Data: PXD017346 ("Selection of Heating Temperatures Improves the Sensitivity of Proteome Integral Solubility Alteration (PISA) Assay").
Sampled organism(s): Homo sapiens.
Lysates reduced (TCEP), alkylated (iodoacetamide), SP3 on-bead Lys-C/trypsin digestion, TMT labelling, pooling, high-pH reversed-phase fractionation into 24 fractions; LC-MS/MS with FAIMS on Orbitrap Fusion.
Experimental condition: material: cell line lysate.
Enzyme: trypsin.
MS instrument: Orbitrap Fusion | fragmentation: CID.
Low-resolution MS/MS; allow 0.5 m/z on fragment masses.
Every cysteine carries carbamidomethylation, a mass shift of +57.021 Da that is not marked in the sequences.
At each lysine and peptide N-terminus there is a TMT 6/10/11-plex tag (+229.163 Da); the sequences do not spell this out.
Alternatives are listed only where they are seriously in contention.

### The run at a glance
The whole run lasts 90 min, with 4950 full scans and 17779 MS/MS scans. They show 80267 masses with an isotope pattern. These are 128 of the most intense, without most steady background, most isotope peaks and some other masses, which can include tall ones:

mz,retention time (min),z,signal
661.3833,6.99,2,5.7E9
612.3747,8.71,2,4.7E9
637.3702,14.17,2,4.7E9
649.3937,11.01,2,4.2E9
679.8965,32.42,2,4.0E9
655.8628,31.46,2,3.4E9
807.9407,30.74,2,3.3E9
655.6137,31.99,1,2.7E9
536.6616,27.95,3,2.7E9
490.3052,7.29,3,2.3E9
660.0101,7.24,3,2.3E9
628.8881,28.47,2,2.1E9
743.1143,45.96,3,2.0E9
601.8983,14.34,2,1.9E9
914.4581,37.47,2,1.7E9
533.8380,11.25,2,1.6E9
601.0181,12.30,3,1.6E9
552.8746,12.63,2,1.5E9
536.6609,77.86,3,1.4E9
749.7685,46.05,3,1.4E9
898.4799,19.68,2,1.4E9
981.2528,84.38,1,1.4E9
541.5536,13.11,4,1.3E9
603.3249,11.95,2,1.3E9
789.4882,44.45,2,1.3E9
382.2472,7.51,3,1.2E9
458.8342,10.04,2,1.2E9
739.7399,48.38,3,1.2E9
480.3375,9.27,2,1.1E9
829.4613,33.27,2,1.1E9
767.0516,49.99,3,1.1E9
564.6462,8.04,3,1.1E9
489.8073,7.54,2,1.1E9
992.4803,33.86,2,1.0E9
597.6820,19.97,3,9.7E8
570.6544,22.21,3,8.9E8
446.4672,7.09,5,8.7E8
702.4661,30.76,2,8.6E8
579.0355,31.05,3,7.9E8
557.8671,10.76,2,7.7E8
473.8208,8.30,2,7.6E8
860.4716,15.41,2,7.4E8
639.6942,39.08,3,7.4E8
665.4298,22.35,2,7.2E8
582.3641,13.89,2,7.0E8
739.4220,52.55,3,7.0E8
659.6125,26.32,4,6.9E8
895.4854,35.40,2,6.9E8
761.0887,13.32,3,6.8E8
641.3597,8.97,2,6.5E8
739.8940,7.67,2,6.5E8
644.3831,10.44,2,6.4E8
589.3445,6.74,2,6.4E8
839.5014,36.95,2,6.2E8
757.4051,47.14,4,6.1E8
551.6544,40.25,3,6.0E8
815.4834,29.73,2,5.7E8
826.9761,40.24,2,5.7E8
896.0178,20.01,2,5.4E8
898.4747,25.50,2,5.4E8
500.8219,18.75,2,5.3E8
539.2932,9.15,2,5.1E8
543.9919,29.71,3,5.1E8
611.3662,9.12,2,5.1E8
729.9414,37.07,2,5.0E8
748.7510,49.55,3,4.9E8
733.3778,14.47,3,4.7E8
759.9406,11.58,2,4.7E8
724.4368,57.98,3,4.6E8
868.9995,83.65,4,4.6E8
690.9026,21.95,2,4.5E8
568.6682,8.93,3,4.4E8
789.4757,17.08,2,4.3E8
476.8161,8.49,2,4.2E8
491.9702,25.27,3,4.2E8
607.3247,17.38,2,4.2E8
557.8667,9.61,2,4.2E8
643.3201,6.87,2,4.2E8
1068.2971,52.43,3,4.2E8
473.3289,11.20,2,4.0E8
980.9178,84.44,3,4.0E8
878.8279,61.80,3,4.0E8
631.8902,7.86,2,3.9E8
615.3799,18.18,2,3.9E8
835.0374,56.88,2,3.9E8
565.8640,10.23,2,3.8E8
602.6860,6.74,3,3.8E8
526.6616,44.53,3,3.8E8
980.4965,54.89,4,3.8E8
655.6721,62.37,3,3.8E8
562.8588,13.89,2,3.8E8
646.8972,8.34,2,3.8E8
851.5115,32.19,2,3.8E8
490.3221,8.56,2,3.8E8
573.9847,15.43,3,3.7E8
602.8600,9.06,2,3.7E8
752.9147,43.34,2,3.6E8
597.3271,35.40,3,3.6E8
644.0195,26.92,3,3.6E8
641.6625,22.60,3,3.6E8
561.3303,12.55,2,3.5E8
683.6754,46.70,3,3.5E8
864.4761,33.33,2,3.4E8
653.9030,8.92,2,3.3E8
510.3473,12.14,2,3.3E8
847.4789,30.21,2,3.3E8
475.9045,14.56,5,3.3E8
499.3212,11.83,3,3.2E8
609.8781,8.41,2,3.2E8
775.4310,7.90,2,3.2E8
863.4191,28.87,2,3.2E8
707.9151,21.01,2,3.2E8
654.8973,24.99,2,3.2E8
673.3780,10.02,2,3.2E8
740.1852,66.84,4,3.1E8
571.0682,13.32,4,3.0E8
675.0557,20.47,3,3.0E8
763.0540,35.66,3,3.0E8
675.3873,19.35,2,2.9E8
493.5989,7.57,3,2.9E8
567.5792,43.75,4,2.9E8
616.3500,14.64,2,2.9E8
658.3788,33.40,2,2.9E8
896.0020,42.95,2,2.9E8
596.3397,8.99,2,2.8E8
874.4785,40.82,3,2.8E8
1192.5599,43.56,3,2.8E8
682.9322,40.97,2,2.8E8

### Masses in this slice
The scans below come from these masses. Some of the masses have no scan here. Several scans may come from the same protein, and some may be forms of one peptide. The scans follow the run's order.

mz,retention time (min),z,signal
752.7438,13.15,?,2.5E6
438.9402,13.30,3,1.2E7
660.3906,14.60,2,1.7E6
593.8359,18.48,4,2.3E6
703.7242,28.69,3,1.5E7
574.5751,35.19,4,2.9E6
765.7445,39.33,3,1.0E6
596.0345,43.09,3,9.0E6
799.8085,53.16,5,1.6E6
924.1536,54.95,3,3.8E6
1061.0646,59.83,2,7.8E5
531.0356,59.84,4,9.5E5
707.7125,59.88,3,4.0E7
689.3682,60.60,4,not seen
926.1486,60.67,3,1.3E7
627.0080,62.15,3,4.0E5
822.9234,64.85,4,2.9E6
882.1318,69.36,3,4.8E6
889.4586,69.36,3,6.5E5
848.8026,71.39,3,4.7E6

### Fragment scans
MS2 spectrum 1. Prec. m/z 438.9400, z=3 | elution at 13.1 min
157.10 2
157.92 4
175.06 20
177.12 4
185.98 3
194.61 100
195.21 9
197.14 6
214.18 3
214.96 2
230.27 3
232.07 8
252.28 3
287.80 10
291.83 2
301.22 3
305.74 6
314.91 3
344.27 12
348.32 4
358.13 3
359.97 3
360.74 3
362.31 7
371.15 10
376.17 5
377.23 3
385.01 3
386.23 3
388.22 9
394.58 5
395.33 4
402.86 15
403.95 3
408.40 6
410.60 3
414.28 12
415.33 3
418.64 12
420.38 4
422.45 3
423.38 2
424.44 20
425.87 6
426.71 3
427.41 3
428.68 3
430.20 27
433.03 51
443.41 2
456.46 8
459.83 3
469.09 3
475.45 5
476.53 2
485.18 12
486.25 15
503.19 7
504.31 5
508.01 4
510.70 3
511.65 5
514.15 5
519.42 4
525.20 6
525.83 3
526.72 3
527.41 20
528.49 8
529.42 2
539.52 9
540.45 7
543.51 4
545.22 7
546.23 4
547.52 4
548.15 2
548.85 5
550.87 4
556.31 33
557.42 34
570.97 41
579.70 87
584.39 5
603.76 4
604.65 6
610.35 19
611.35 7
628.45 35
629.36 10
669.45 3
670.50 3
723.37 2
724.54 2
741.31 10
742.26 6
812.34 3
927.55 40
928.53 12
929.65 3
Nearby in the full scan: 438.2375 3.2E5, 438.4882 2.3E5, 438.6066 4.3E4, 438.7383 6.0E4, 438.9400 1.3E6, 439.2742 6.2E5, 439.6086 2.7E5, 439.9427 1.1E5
Fragment matches:
- y1 +R, 175.06
- y3 +GR, 388.22
- y3^2+, 194.61
- y4 +D, 503.19
- y5^2+ +A, 287.80
- y6^2+ +L, 344.27
- b1 +A, 301.22
- b2 +L, 414.28
- b3 +L, 527.41
- b4 +T, 628.45
- b7 +LAD, 927.55
- b9^2+ +GR, 570.97
- y4-18, 485.18
- y4-17, 486.25
- b4-18, 610.35
- b5^2+ or y3-17, 371.15
- p-18^3+, 433.03
- b2 isotope, 415.33
- b3 isotope, 528.49
- b4-18 isotope, 611.35
- b4 isotope, 629.36
- b7 isotope, 928.53
Putative IDs: {"ALLTLADGRR": 0.99}

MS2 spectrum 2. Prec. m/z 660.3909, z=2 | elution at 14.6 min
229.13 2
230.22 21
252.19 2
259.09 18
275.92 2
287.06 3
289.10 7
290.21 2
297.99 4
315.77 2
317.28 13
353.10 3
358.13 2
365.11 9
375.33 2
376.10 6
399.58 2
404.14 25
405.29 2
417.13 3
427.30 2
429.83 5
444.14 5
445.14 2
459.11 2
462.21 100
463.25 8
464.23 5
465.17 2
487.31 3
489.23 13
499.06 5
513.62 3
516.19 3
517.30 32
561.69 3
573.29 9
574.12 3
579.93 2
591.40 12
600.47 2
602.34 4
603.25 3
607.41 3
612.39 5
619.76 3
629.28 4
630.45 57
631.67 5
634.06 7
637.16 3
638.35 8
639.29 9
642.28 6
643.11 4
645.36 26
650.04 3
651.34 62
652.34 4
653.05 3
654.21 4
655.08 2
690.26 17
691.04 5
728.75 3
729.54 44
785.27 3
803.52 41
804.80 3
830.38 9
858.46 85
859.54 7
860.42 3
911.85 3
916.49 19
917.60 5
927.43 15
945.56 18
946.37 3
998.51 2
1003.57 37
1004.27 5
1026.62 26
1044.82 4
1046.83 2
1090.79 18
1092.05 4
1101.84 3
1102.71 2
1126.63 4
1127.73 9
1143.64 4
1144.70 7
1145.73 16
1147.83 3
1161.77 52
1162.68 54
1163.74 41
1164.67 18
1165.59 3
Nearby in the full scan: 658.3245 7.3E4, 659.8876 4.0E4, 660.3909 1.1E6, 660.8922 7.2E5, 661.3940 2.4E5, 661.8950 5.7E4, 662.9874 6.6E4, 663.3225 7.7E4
Fragment matches:
- y3 +VTR, 375.33
- y4 +S, 462.21
- y5 +E, 591.40
- y6 +V, 690.26
- y7 +L, 803.52
- y8 +I, 916.49
- y9 +S, 1003.57
- b1 +S, 317.28
- b2 +S, 404.14
- b3 +I, 517.30
- b4 +L, 630.45
- b5 +V, 729.54
- b6 +E, 858.46
- b7 +S, 945.56
- b9 +VT, 1145.73
- y2-17, 259.09
- y5-18, 573.29
- b4-18, 612.39
- b7-18, 927.43
- b8-18, 1026.62
- b9-18, 1127.73
- a3, 489.23
- a4, 602.34
- p-18^2+, 651.34
- b2 isotope, 405.29
- y4 isotope, 463.25
- y5-18 isotope, 574.12
- b6 isotope, 859.54
- b7 isotope, 946.37
Putative IDs: {"SSILVESVTR": 0.99}

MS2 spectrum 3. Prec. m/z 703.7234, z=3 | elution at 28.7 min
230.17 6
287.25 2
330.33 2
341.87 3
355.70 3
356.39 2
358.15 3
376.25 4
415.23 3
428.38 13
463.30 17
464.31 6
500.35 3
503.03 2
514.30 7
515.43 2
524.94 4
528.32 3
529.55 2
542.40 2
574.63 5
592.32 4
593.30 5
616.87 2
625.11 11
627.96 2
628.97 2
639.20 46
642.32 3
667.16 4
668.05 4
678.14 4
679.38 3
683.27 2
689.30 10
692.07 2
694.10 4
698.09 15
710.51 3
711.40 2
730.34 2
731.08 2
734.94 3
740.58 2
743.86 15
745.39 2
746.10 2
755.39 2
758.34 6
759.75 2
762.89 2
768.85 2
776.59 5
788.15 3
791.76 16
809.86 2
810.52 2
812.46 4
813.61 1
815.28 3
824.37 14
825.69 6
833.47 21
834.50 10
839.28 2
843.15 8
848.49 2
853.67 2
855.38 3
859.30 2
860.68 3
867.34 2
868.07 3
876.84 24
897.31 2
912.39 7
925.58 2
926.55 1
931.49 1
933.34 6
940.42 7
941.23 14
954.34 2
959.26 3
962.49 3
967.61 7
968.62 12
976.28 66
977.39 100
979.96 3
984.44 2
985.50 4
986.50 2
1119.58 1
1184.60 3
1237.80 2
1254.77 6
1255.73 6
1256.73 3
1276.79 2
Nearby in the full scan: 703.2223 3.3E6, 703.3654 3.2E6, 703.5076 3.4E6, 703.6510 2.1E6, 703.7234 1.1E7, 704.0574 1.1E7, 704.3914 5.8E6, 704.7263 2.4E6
Fragment matches:
- y1 +K, 376.25
- y2 +S, 463.30
- y3 +E, 592.32
- y6 +GPS, 833.47
- y7 +E[+21.9819], 984.44
- y9 +TV, 1184.60
- y14^2+, 791.76
- y16^2+ +GI, 876.84
- b2 +GA, 358.15
- b3 +G, 415.23
- b4 +I, 528.32
- b6 +GG, 642.32
- b7 +L, 755.39
- b8 +G, 812.46
- b9 +I, 925.58
- b12^2+ +TVE[+21.9819], 639.20
- b16^2+, 824.37
- p-18^3+, 698.09
- y2 isotope, 464.31
- b8 isotope, 813.61
- y6 isotope, 834.50
Putative IDs: {"GAGIGGLGITVEGPSESK with a sodium ion in place of a proton (+21.982 Da); the site is not settled": 0.90}

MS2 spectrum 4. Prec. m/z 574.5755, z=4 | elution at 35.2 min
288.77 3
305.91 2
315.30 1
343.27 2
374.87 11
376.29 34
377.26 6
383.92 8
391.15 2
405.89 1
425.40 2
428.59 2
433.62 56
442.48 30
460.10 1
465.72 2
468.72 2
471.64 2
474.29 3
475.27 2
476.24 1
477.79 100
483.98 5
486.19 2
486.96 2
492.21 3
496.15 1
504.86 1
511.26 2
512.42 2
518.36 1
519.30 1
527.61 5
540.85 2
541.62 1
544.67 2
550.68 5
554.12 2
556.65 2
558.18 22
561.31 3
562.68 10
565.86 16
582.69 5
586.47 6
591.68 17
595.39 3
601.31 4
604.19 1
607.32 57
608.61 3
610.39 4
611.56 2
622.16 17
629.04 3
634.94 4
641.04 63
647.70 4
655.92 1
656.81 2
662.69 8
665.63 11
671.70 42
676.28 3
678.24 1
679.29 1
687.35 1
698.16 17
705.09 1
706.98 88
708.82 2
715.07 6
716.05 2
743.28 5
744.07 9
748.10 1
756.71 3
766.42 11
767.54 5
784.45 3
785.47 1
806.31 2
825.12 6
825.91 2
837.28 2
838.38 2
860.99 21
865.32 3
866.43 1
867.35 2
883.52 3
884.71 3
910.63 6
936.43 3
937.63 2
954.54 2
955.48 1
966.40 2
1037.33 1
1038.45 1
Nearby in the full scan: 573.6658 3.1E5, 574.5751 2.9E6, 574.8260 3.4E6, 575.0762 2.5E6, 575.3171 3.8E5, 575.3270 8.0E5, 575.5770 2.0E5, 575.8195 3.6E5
Fragment matches:
- y1 +K, 376.29
- y9^2+, 562.68
- y10^2+ +G, 591.68
- y11^2+ +C, 671.70
- y12^2+ +A, 706.98
- b4, 610.39
- b6 +SS, 784.45
- b7 +V, 883.52
- b7^2+, 442.48
- b8 +A, 954.54
- b8^2+, 477.79
- b9^2+ +C, 558.18
- b11^2+ +GA, 622.16
- b12^2+ +S, 665.63
- b6-18, 766.42
- y1 isotope, 377.26
- b4 isotope, 611.56
- b6-18 isotope, 767.54
- b6 isotope, 785.47
- b8 isotope, 955.48
Putative IDs: {"LPAVSSVACGASVGYAVTK": 0.99}

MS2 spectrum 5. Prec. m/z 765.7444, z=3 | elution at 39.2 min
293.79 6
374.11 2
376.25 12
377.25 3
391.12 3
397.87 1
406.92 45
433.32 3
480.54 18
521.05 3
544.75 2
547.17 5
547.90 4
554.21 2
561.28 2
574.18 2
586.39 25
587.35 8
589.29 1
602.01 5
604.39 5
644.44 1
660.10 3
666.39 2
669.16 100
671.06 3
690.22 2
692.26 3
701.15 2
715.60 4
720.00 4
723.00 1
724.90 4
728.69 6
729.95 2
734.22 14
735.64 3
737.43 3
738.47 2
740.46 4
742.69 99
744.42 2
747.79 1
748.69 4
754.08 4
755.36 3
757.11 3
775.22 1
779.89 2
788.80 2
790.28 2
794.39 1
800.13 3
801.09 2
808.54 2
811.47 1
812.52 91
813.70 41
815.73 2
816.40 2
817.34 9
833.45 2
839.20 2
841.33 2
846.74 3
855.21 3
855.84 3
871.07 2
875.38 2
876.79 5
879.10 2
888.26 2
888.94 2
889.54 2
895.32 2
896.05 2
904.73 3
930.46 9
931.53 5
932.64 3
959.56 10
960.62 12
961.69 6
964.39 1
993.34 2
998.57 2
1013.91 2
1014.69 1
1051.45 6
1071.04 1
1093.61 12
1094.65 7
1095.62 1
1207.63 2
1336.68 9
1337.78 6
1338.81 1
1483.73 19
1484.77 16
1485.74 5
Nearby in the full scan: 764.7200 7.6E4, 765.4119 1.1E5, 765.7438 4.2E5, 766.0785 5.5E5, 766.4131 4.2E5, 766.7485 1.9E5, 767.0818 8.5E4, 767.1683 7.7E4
Fragment matches:
- y1 +K, 376.25
- y3 +PI, 586.39
- y3^2+, 293.79
- y5 +PE, 812.52
- y5^2+, 406.92
- y6 +F, 959.56
- y6^2+, 480.54
- y8^2+ +NE, 602.01
- b5, 817.34
- b6 +L, 930.46
- b7 +Y, 1093.61
- b7^2+, 547.17
- b8 +N, 1207.63
- b8^2+, 604.39
- b9 +E, 1336.68
- b9^2+, 669.16
- b10 +F, 1483.73
- b10^2+, 742.69
- b14^2+, 960.62
- y1 isotope, 377.25
- y3 isotope, 587.35
- y5 isotope, 813.70
- b6 isotope, 931.53
- b7 isotope, 1094.65
- b9 isotope, 1337.78
- b10 isotope, 1484.77
Putative IDs: {"ETEVELYNEFPEPIK": 0.99}

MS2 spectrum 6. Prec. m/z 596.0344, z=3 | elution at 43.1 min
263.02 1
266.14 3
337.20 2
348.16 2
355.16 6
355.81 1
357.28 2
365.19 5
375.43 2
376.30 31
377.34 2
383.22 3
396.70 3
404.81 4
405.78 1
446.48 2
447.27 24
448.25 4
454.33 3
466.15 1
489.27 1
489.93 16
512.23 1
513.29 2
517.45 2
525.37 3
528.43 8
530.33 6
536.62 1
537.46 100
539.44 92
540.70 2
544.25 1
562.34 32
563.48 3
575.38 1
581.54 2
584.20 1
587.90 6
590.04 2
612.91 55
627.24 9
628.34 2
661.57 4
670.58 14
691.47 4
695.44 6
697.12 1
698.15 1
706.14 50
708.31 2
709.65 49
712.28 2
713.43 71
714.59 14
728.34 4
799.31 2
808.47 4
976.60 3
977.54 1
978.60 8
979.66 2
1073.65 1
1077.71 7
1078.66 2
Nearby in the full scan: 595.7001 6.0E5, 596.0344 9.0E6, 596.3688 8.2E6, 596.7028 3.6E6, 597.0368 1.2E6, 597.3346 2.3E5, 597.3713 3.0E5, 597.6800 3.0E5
Fragment matches:
- y1 +K, 376.30
- y2 +A, 447.27
- y3 +D, 562.34
- y4^2+ +F, 355.16
- y5 +V, 808.47
- y5^2+, 404.81
- y7 +PA, 976.60
- y8 +P, 1073.65
- y8^2+, 537.46
- y9^2+ +T, 587.90
- b5, 713.43
- b7^2+ +PP, 454.33
- b8 +A, 978.60
- b8^2+, 489.93
- b9 +V, 1077.71
- b9^2+, 539.44
- b10^2+ +F, 612.91
- b11^2+ +D, 670.58
- b12^2+ +A, 706.14
- y4-18, 691.47
- y8-18^2+, 528.43
- b5-18, 695.44
- b9-18^2+, 530.33
- b11-18^2+, 661.57
- y1 isotope, 377.34
- y2 isotope, 448.25
- y3 isotope, 563.48
- b5 isotope, 714.59
- y7 isotope, 977.54
- b8 isotope, 979.66
- b9 isotope, 1078.66
Putative IDs: {"VALVTPPAVFDAK": 0.99}

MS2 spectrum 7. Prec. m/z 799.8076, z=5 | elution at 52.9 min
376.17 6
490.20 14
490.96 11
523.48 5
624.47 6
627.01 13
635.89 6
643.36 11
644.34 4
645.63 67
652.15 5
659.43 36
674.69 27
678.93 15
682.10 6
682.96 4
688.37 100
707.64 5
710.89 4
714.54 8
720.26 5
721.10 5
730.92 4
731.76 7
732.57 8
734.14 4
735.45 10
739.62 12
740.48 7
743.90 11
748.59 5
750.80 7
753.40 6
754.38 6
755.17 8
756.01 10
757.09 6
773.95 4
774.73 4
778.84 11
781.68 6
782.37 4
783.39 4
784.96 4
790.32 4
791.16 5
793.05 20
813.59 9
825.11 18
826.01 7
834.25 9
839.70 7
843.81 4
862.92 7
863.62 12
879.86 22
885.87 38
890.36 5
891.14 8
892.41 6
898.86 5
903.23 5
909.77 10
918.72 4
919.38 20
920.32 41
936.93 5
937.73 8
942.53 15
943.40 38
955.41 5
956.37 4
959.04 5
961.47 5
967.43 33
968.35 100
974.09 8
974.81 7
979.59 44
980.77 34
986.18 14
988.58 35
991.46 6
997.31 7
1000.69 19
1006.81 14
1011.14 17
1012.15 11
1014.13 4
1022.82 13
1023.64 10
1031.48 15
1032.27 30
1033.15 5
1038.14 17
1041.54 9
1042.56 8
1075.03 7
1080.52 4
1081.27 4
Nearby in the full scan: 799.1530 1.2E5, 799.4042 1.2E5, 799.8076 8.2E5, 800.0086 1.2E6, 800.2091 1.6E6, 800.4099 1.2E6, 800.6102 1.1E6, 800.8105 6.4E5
Fragment matches:
- y2 +FK, 523.48
- y3 +T, 624.47
- y4 +E, 753.40
- y6 +PE, 979.59
- y11^2+, 825.11
- y14^2+ +PGM, 967.43
- y15^2+ +S, 1011.14
- y15^3+, 674.69
- y20^3+, 885.87
- b3 +IWN, 643.36
- b6 +LEG, 942.53
- b7 +V, 1041.54
- b12^2+, 813.59
- b15^3+ +VLH, 659.43
- b16^3+ +S, 688.37
- y4-18, 735.45
- b16-18^2+, 1022.82
- b3 isotope, 644.34
- y6 isotope, 980.77
- b7 isotope, 1042.56
Putative IDs: {"IWNLEGVQTAHFVLHSPGMSVCWHPEETFK": 0.99}

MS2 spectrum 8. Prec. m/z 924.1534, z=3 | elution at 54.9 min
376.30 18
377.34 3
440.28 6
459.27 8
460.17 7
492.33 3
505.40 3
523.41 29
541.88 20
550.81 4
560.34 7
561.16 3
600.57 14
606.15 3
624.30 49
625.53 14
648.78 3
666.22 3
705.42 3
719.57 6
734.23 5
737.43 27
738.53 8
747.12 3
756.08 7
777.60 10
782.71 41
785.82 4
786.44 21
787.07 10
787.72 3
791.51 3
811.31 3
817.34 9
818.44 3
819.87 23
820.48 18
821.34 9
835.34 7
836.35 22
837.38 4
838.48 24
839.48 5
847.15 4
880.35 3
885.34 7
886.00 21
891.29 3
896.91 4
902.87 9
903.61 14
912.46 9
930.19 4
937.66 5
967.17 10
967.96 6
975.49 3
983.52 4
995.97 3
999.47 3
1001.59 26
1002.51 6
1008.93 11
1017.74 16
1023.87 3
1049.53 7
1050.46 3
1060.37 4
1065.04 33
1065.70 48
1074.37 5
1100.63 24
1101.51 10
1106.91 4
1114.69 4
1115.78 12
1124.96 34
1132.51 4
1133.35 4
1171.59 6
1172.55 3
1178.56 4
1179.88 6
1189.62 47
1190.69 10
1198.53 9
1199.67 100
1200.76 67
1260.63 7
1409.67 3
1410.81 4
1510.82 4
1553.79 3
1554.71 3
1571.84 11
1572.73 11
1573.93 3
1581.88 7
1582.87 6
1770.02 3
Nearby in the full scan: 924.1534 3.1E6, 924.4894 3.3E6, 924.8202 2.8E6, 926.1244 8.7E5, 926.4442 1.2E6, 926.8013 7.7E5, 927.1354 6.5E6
Fragment matches:
- y1 +K, 376.30
- y2 +M[+15.9949], 523.41
- y3 +T, 624.30
- y5 +TL, 838.48
- y6 +Y, 1001.59
- y8 +GM, 1189.62
- y9 +A, 1260.63
- y12 +PLT, 1571.84
- y12^2+, 786.44
- b8, 1100.63
- b9 +V, 1199.67
- b9^2+, 600.57
- b11^2+ +PL, 705.42
- b12 +T, 1510.82
- b12^2+, 756.08
- b13 +A, 1581.88
- b13^2+, 791.51
- b14^2+ +G, 819.87
- b15 +M, 1770.02
- b16^2+ +Y, 967.17
- b19^2+ +TLT, 1124.96
- b20^2+ +M[+15.9949], 1198.53
- y2-18, 505.40
- y6-18, 983.52
- y7-18, 1114.69
- y12-18^2+, 777.60
- b13-18^2+, 782.71
- b18-18^2+, 1065.04
- b19-18^2+, 1115.78
- y4 or b5, 737.43
- b6 or y13^2+, 836.35
- y16^2+ or b17^2+, 1017.74
- y1 isotope, 377.34
- y5 isotope, 839.48
- y6 isotope, 1002.51
- b8 isotope, 1101.51
- y8 isotope, 1190.69
- b9 isotope, 1200.76
- y12 isotope, 1572.73
- b13 isotope, 1582.87
Putative IDs: {"DGTYAVTYVPLTAGMYTLTM[+15.9949]K": 0.99}

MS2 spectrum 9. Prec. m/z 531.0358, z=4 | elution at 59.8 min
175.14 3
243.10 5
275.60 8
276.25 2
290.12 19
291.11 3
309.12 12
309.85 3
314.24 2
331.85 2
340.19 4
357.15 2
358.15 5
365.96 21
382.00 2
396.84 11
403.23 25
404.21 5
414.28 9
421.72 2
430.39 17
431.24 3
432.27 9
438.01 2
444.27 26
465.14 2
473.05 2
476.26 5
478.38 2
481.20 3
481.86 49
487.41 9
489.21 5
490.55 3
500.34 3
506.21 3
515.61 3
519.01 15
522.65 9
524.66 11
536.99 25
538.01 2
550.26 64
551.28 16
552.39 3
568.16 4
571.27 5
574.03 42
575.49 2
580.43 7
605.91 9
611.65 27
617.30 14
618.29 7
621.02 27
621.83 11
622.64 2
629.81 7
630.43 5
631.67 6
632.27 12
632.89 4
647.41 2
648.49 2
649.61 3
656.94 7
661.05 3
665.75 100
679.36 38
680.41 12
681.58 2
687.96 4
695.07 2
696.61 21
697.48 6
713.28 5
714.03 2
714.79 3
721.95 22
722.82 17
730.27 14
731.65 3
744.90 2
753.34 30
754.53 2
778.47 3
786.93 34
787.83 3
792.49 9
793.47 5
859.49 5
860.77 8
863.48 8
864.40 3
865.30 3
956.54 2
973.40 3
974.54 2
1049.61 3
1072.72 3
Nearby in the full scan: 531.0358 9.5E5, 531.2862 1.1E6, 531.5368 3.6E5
Fragment matches:
- y1 +R, 175.14
- y2 +D, 290.12
- y3 +L, 403.23
- y4 +F, 550.26
- y4^2+, 275.60
- y5 +E, 679.36
- y6 +L, 792.49
- y6^2+, 396.84
- y7 +A, 863.48
- y7^2+, 432.27
- y8^2+ +V, 481.86
- y9 +S, 1049.61
- y11^2+ +NV, 632.27
- y12^2+ +E, 696.61
- y13^2+ +L, 753.34
- b1 +Q, 358.15
- b2 +M, 489.21
- b3 +Q, 617.30
- b3^2+, 309.12
- b4 +L, 730.27
- b5 +E, 859.49
- b5^2+, 430.39
- b6 +N, 973.40
- b6^2+, 487.41
- b7^2+ +V, 536.99
- b9^2+ +SV, 629.81
- b10^2+ +A, 665.75
- b11^2+ +L, 721.95
- b9-18^2+, 621.02
- y3 isotope, 404.21
- y4 isotope, 551.28
- b3 isotope, 618.29
- y5 isotope, 680.41
- y6 isotope, 793.47
- y7 isotope, 864.40
- b6 isotope, 974.54
Putative IDs: {"QMQLENVSVALEFLDR": 0.99}

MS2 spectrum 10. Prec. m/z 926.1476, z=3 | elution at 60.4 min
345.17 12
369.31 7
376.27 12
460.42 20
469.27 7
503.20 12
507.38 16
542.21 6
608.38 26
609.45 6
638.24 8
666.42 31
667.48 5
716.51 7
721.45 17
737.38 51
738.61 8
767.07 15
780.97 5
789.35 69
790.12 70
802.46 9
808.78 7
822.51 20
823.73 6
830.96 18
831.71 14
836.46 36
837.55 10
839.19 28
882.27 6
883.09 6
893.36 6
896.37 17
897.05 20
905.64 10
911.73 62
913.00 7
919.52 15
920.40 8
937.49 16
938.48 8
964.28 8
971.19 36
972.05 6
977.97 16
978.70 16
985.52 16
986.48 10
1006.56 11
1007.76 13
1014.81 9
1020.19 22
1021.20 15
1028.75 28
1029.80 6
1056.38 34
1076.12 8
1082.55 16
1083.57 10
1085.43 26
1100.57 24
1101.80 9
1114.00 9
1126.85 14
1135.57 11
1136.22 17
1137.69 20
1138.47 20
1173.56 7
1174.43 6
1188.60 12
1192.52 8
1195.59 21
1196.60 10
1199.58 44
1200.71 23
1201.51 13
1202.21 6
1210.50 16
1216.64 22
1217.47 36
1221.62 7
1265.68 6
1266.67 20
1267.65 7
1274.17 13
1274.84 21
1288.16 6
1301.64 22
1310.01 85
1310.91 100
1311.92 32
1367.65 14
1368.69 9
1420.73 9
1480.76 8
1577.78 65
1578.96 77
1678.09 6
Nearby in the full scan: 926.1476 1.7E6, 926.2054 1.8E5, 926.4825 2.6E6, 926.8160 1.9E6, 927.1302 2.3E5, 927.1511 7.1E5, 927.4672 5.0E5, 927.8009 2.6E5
Fragment matches: none made
Putative IDs: no peptide assigned

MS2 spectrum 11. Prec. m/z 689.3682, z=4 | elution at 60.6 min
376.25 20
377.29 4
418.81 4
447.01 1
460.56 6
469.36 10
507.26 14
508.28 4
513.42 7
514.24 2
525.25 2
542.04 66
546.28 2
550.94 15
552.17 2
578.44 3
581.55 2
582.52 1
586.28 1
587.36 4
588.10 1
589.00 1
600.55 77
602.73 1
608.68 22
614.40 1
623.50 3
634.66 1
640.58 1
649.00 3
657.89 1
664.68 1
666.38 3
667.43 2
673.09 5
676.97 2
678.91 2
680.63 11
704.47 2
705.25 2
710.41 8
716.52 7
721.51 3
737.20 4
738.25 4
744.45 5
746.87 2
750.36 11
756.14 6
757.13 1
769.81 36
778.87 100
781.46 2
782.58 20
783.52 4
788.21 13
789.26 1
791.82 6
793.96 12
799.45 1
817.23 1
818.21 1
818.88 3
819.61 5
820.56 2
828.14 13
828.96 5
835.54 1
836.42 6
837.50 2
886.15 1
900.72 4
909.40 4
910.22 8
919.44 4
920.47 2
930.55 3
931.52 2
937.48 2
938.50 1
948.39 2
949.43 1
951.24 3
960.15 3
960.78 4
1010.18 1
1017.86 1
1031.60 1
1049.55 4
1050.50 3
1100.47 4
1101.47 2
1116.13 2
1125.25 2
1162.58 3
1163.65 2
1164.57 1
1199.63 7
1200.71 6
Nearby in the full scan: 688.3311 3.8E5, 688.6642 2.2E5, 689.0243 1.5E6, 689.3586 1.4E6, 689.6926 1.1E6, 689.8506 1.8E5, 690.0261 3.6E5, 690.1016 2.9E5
Compared with scan 8, this peptide measures about 15.99 Da lighter. Recurring here: that scan's b8, b9, b9^2+ and y1. Shifted by that mass, divided by the ion's charge: that scan's y2 to 507.26, y12^2+ to 778.87.
Fragment matches:
- y1 +K, 376.25
- y2 +M, 507.26
- y12^2+, 778.87
- y13^2+ +V, 828.14
- y15^2+ +TY, 960.15
- b4, 666.38
- b6 +AV, 836.42
- b7 +T, 937.48
- b7^2+, 469.36
- b8 +Y, 1100.47
- b8^2+, 550.94
- b9 +V, 1199.63
- b9^2+, 600.55
- b7-18, 919.44
- b13-18^2+, 782.58
- y1 isotope, 377.29
- y2 isotope, 508.28
- b6 isotope, 837.50
- b7-18 isotope, 920.47
- b7 isotope, 938.50
- b8 isotope, 1101.47
- b9 isotope, 1200.71
Putative IDs: {"DGTYAVTYVPLTAGMYTLTMK": 0.99}

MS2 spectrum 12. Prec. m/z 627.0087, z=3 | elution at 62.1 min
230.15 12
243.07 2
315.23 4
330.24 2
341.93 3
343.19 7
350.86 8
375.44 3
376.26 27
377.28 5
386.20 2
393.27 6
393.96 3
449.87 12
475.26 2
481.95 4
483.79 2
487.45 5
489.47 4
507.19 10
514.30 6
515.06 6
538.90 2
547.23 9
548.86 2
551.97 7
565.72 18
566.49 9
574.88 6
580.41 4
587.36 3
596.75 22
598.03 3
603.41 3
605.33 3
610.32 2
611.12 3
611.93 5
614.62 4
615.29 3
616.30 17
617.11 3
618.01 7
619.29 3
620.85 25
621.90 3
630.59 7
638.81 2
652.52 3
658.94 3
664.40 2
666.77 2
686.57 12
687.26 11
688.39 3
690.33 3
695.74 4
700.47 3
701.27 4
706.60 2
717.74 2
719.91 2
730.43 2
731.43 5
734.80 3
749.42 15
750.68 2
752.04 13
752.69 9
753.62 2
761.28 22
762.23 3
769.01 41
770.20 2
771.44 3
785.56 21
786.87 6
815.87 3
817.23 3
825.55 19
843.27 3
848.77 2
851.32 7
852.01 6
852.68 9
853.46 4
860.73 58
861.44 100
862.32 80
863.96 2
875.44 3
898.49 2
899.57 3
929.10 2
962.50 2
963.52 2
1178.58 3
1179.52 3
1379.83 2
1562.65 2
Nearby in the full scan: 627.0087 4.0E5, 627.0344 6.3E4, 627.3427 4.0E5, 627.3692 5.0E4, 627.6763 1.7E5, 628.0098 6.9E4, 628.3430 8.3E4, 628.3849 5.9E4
Fragment matches:
- y1 +K, 376.26
- y4 +ELM, 749.42
- y7^2+ +CLE[+21.9819], 587.36
- y10^2+ +YLS, 769.01
- b1 +I, 343.19
- b3 +YL, 619.29
- b4 +S, 706.60
- b7^2+ +CLE[+21.9819], 565.72
- b10^2+ +ELM, 752.69
- y4-18, 731.43
- a1, 315.23
- y2 or y6^2+, 507.19
- y9^2+ or b9^2+, 687.26
- y1 isotope, 377.28
Putative IDs: {"IYLSCLEELMK with a sodium ion in place of a proton (+21.982 Da); the site is not settled": 0.90}

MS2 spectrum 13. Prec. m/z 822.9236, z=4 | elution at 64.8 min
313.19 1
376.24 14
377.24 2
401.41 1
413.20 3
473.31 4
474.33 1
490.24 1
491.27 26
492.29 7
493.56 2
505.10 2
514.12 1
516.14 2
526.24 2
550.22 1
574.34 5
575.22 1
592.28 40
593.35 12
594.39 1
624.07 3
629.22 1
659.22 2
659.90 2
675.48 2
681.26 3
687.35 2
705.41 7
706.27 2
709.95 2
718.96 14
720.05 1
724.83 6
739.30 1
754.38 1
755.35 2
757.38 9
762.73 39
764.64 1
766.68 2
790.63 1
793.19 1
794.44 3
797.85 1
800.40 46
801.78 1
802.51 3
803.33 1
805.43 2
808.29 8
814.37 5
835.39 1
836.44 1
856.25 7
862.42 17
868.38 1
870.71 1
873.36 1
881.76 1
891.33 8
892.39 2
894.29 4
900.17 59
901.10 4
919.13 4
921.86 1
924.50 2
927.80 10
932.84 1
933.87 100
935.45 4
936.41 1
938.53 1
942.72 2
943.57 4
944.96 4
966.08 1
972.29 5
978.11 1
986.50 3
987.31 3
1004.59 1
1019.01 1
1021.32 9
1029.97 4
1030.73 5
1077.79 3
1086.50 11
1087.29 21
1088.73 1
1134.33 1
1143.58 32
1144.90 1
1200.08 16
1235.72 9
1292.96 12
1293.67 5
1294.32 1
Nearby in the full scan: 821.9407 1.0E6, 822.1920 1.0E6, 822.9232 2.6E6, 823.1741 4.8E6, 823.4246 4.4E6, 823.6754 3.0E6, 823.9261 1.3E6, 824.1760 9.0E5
Fragment matches:
- y1 +K, 376.24
- y2 +D, 491.27
- y3 +T, 592.28
- y6 +ADI, 891.33
- y21^3+, 862.42
- b17^2+, 1029.97
- b18^2+ +L, 1086.50
- b20^2+ +LL, 1200.08
- y2-18, 473.31
- y3-18, 574.34
- b15-18^2+, 933.87
- y21^2+ or b22^2+, 1292.96
- y1 isotope, 377.24
- y2-18 isotope, 474.33
- y2 isotope, 492.29
- y3-18 isotope, 575.22
- y3 isotope, 593.35
- y6 isotope, 892.39
Putative IDs: {"N[+0.9840]GTTTACYFATIHTDSSLLLADITDK": 0.70, "something else": 0.30}

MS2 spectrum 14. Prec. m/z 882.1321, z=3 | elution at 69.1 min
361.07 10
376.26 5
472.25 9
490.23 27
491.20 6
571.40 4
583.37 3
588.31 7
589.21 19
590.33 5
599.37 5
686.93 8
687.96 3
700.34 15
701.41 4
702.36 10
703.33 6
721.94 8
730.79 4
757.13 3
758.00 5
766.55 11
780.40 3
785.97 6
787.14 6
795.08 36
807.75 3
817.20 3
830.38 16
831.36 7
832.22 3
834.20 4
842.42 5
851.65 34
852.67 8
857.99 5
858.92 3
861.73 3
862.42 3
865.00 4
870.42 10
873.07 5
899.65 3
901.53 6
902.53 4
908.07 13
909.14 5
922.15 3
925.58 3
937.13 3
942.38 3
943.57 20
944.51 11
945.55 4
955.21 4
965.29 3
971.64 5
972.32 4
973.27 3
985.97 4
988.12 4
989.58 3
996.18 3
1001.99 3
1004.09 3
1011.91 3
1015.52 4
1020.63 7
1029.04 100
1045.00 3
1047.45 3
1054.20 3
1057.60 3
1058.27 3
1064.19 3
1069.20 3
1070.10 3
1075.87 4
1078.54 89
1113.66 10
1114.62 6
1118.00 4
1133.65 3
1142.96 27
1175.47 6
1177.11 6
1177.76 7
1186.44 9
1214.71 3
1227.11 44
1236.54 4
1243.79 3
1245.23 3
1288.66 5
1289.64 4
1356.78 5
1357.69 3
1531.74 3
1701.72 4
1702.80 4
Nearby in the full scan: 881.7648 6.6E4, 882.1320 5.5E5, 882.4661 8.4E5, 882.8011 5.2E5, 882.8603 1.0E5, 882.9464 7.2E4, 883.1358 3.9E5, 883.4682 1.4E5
Fragment matches:
- y3 +SVR, 361.07
- y4 +E, 490.23
- y5 +V, 589.21
- y6 +L, 702.36
- y7 +Q, 830.38
- y8 +L, 943.57
- y10 +GI, 1113.66
- y13 +GDA, 1356.78
- b4, 700.34
- b6 +SN, 901.53
- b7 +N, 1015.52
- b8 +C, 1175.47
- b9 +L, 1288.66
- b11^2+ +GD, 730.79
- b12 +A, 1531.74
- b12^2+, 766.55
- b13^2+ +G, 795.08
- b14 +I, 1701.72
- b14^2+, 851.65
- b15^2+ +L, 908.07
- b18^2+ +QLV, 1078.54
- b19^2+ +E, 1142.96
- b20^2+ +S, 1186.44
- b11-18^2+, 721.94
- b21-18^2+, 1227.11
- b2 or y4-18, 472.25
- y4 isotope, 491.20
- y5 isotope, 590.33
- b4 isotope, 701.41
- y6 isotope, 703.33
- y7 isotope, 831.36
- y8 isotope, 944.51
- y10 isotope, 1114.62
- b9 isotope, 1289.64
- y13 isotope, 1357.69
- b14 isotope, 1702.80
Putative IDs: {"ELDLSNNCLGDAGILQLVESVR": 0.99}

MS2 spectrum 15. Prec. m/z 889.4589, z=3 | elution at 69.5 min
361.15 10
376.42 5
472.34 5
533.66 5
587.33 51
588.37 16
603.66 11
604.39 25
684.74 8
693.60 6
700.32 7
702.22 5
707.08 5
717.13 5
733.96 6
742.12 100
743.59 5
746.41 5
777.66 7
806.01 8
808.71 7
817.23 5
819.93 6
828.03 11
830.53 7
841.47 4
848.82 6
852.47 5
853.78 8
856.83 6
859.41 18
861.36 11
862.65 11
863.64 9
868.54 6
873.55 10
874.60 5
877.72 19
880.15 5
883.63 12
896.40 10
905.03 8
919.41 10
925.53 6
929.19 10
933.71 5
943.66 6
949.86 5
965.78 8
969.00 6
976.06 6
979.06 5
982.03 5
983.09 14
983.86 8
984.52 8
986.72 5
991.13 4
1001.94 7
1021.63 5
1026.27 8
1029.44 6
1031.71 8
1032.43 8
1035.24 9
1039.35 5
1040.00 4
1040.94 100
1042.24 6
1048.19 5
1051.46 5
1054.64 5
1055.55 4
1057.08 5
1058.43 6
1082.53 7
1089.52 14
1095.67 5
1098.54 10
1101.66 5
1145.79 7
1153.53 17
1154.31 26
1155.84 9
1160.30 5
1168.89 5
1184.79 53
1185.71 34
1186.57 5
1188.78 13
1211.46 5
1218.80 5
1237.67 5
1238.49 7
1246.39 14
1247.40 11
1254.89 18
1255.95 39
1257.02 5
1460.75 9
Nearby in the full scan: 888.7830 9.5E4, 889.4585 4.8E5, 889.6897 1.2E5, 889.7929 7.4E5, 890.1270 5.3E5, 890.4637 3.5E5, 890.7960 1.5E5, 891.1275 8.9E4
Relative to scan 14, this peptide measures about 21.98 Da heavier. Shared peaks include that scan's b4, y3, y7 and y8. Moved by the same mass, divided by the ion's charge: scan 14's b11^2+ to 742.12, b14^2+ to 862.65, b15^2+ to 919.41, b19^2+ to 1153.53.
Fragment matches:
- y3 +SVR, 361.15
- y7, 830.53
- y8 +L, 943.66
- y11 +AGI, 1184.79
- y14^2+ +LGD[+21.9819], 746.41
- y19^2+, 1040.94
- y20^2+ +D, 1098.54
- b3 +ELD, 587.33
- b4 +L, 700.32
- b11^2+, 742.12
- b14^2+ +AGI, 862.65
- b15^2+ +L, 919.41
- b16^2+ +Q, 983.09
- b19^2+ +LVE, 1153.53
- y8-18, 925.53
- y10-18, 1095.67
- y19-18^2+, 1031.71
- a6, 873.55
- b3 isotope, 588.37
- y11 isotope, 1185.71
Putative IDs: {"ELDLSNNCLGDAGILQLVESVR + a sodium ion in place of a proton (+21.982 Da) (site open)": 0.90}

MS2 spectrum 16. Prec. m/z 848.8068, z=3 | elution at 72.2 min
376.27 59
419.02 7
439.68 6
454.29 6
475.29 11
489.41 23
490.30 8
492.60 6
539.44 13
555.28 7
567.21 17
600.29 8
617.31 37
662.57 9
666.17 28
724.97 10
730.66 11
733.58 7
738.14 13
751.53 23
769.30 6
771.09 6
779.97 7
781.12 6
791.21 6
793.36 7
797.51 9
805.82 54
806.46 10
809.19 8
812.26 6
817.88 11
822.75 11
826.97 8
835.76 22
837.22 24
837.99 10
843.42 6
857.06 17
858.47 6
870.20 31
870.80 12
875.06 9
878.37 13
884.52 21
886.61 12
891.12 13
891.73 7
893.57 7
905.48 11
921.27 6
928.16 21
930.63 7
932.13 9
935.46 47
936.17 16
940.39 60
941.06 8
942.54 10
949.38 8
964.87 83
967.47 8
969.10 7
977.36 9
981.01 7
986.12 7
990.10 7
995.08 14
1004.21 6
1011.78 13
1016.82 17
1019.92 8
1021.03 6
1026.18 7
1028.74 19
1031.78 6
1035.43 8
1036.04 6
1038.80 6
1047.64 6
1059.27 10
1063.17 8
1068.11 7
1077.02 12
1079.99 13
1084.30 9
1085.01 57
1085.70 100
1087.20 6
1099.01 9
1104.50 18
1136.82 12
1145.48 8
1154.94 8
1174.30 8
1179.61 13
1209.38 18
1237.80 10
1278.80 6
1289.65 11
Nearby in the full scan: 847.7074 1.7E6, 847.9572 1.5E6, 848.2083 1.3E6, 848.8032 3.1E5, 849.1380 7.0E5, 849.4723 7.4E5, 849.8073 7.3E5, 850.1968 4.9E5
Fragment matches: none made
Putative IDs: not identified

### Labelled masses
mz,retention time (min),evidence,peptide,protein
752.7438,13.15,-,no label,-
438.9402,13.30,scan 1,ALLTLADGRR,ANXA3
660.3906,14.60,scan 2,SSILVESVTR,FLNB
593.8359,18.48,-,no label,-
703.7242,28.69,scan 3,GAGIGGLGITVEGPSESK + a sodium ion in place of a proton (+21.982 Da) (site open),FLNB
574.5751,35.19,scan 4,LPAVSSVACGASVGYAVTK,RCC1
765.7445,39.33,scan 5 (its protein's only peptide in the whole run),ETEVELYNEFPEPIK,RAB7A (rests on one peptide)
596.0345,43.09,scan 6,VALVTPPAVFDAK,ANXA3
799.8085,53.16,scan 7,IWNLEGVQTAHFVLHSPGMSVCWHPEETFK,NUP37
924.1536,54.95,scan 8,DGTYAVTYVPLTAGMYTLTM[+15.9949]K,FLNB
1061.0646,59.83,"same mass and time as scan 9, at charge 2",QMQLENVSVALEFLDR,FLNB (or a close relative)
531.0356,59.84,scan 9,QMQLENVSVALEFLDR,FLNB (or a close relative)
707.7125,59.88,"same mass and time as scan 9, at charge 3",QMQLENVSVALEFLDR,FLNB (or a close relative)
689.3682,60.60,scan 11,DGTYAVTYVPLTAGMYTLTMK,FLNB
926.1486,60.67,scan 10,no label,-
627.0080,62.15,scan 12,"IYLSCLEELMK and a sodium ion in place of a proton (+21.982 Da), position not fixed by the fragments",TRIP13
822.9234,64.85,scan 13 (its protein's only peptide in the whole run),N[+0.9840]GTTTACYFATIHTDSSLLLADITDK (uncertain),"GDA, if the peptide is right (rests on one peptide)"
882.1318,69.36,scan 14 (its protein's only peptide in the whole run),ELDLSNNCLGDAGILQLVESVR,RNH1 (rests on one peptide)
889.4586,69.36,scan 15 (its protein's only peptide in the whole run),ELDLSNNCLGDAGILQLVESVR + a sodium ion in place of a proton (+21.982 Da) (site open),RNH1 (rests on one peptide)
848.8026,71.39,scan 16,no label,-

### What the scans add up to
- Scans 1 and 6: 2 peptides of Annexin A3 (ANXA3, P12429). These scans cover residues 85-97 and 155-164 of its 323 residues.
- Scans 2, 3, 8, 9 and 11: 4 peptides of Filamin-B (FLNB, O75369). These scans cover residues 74-89, 1187-1207, 1355-1372 and 2486-2495 of its 2602 residues. 1 of the peptides could also come from a close relative.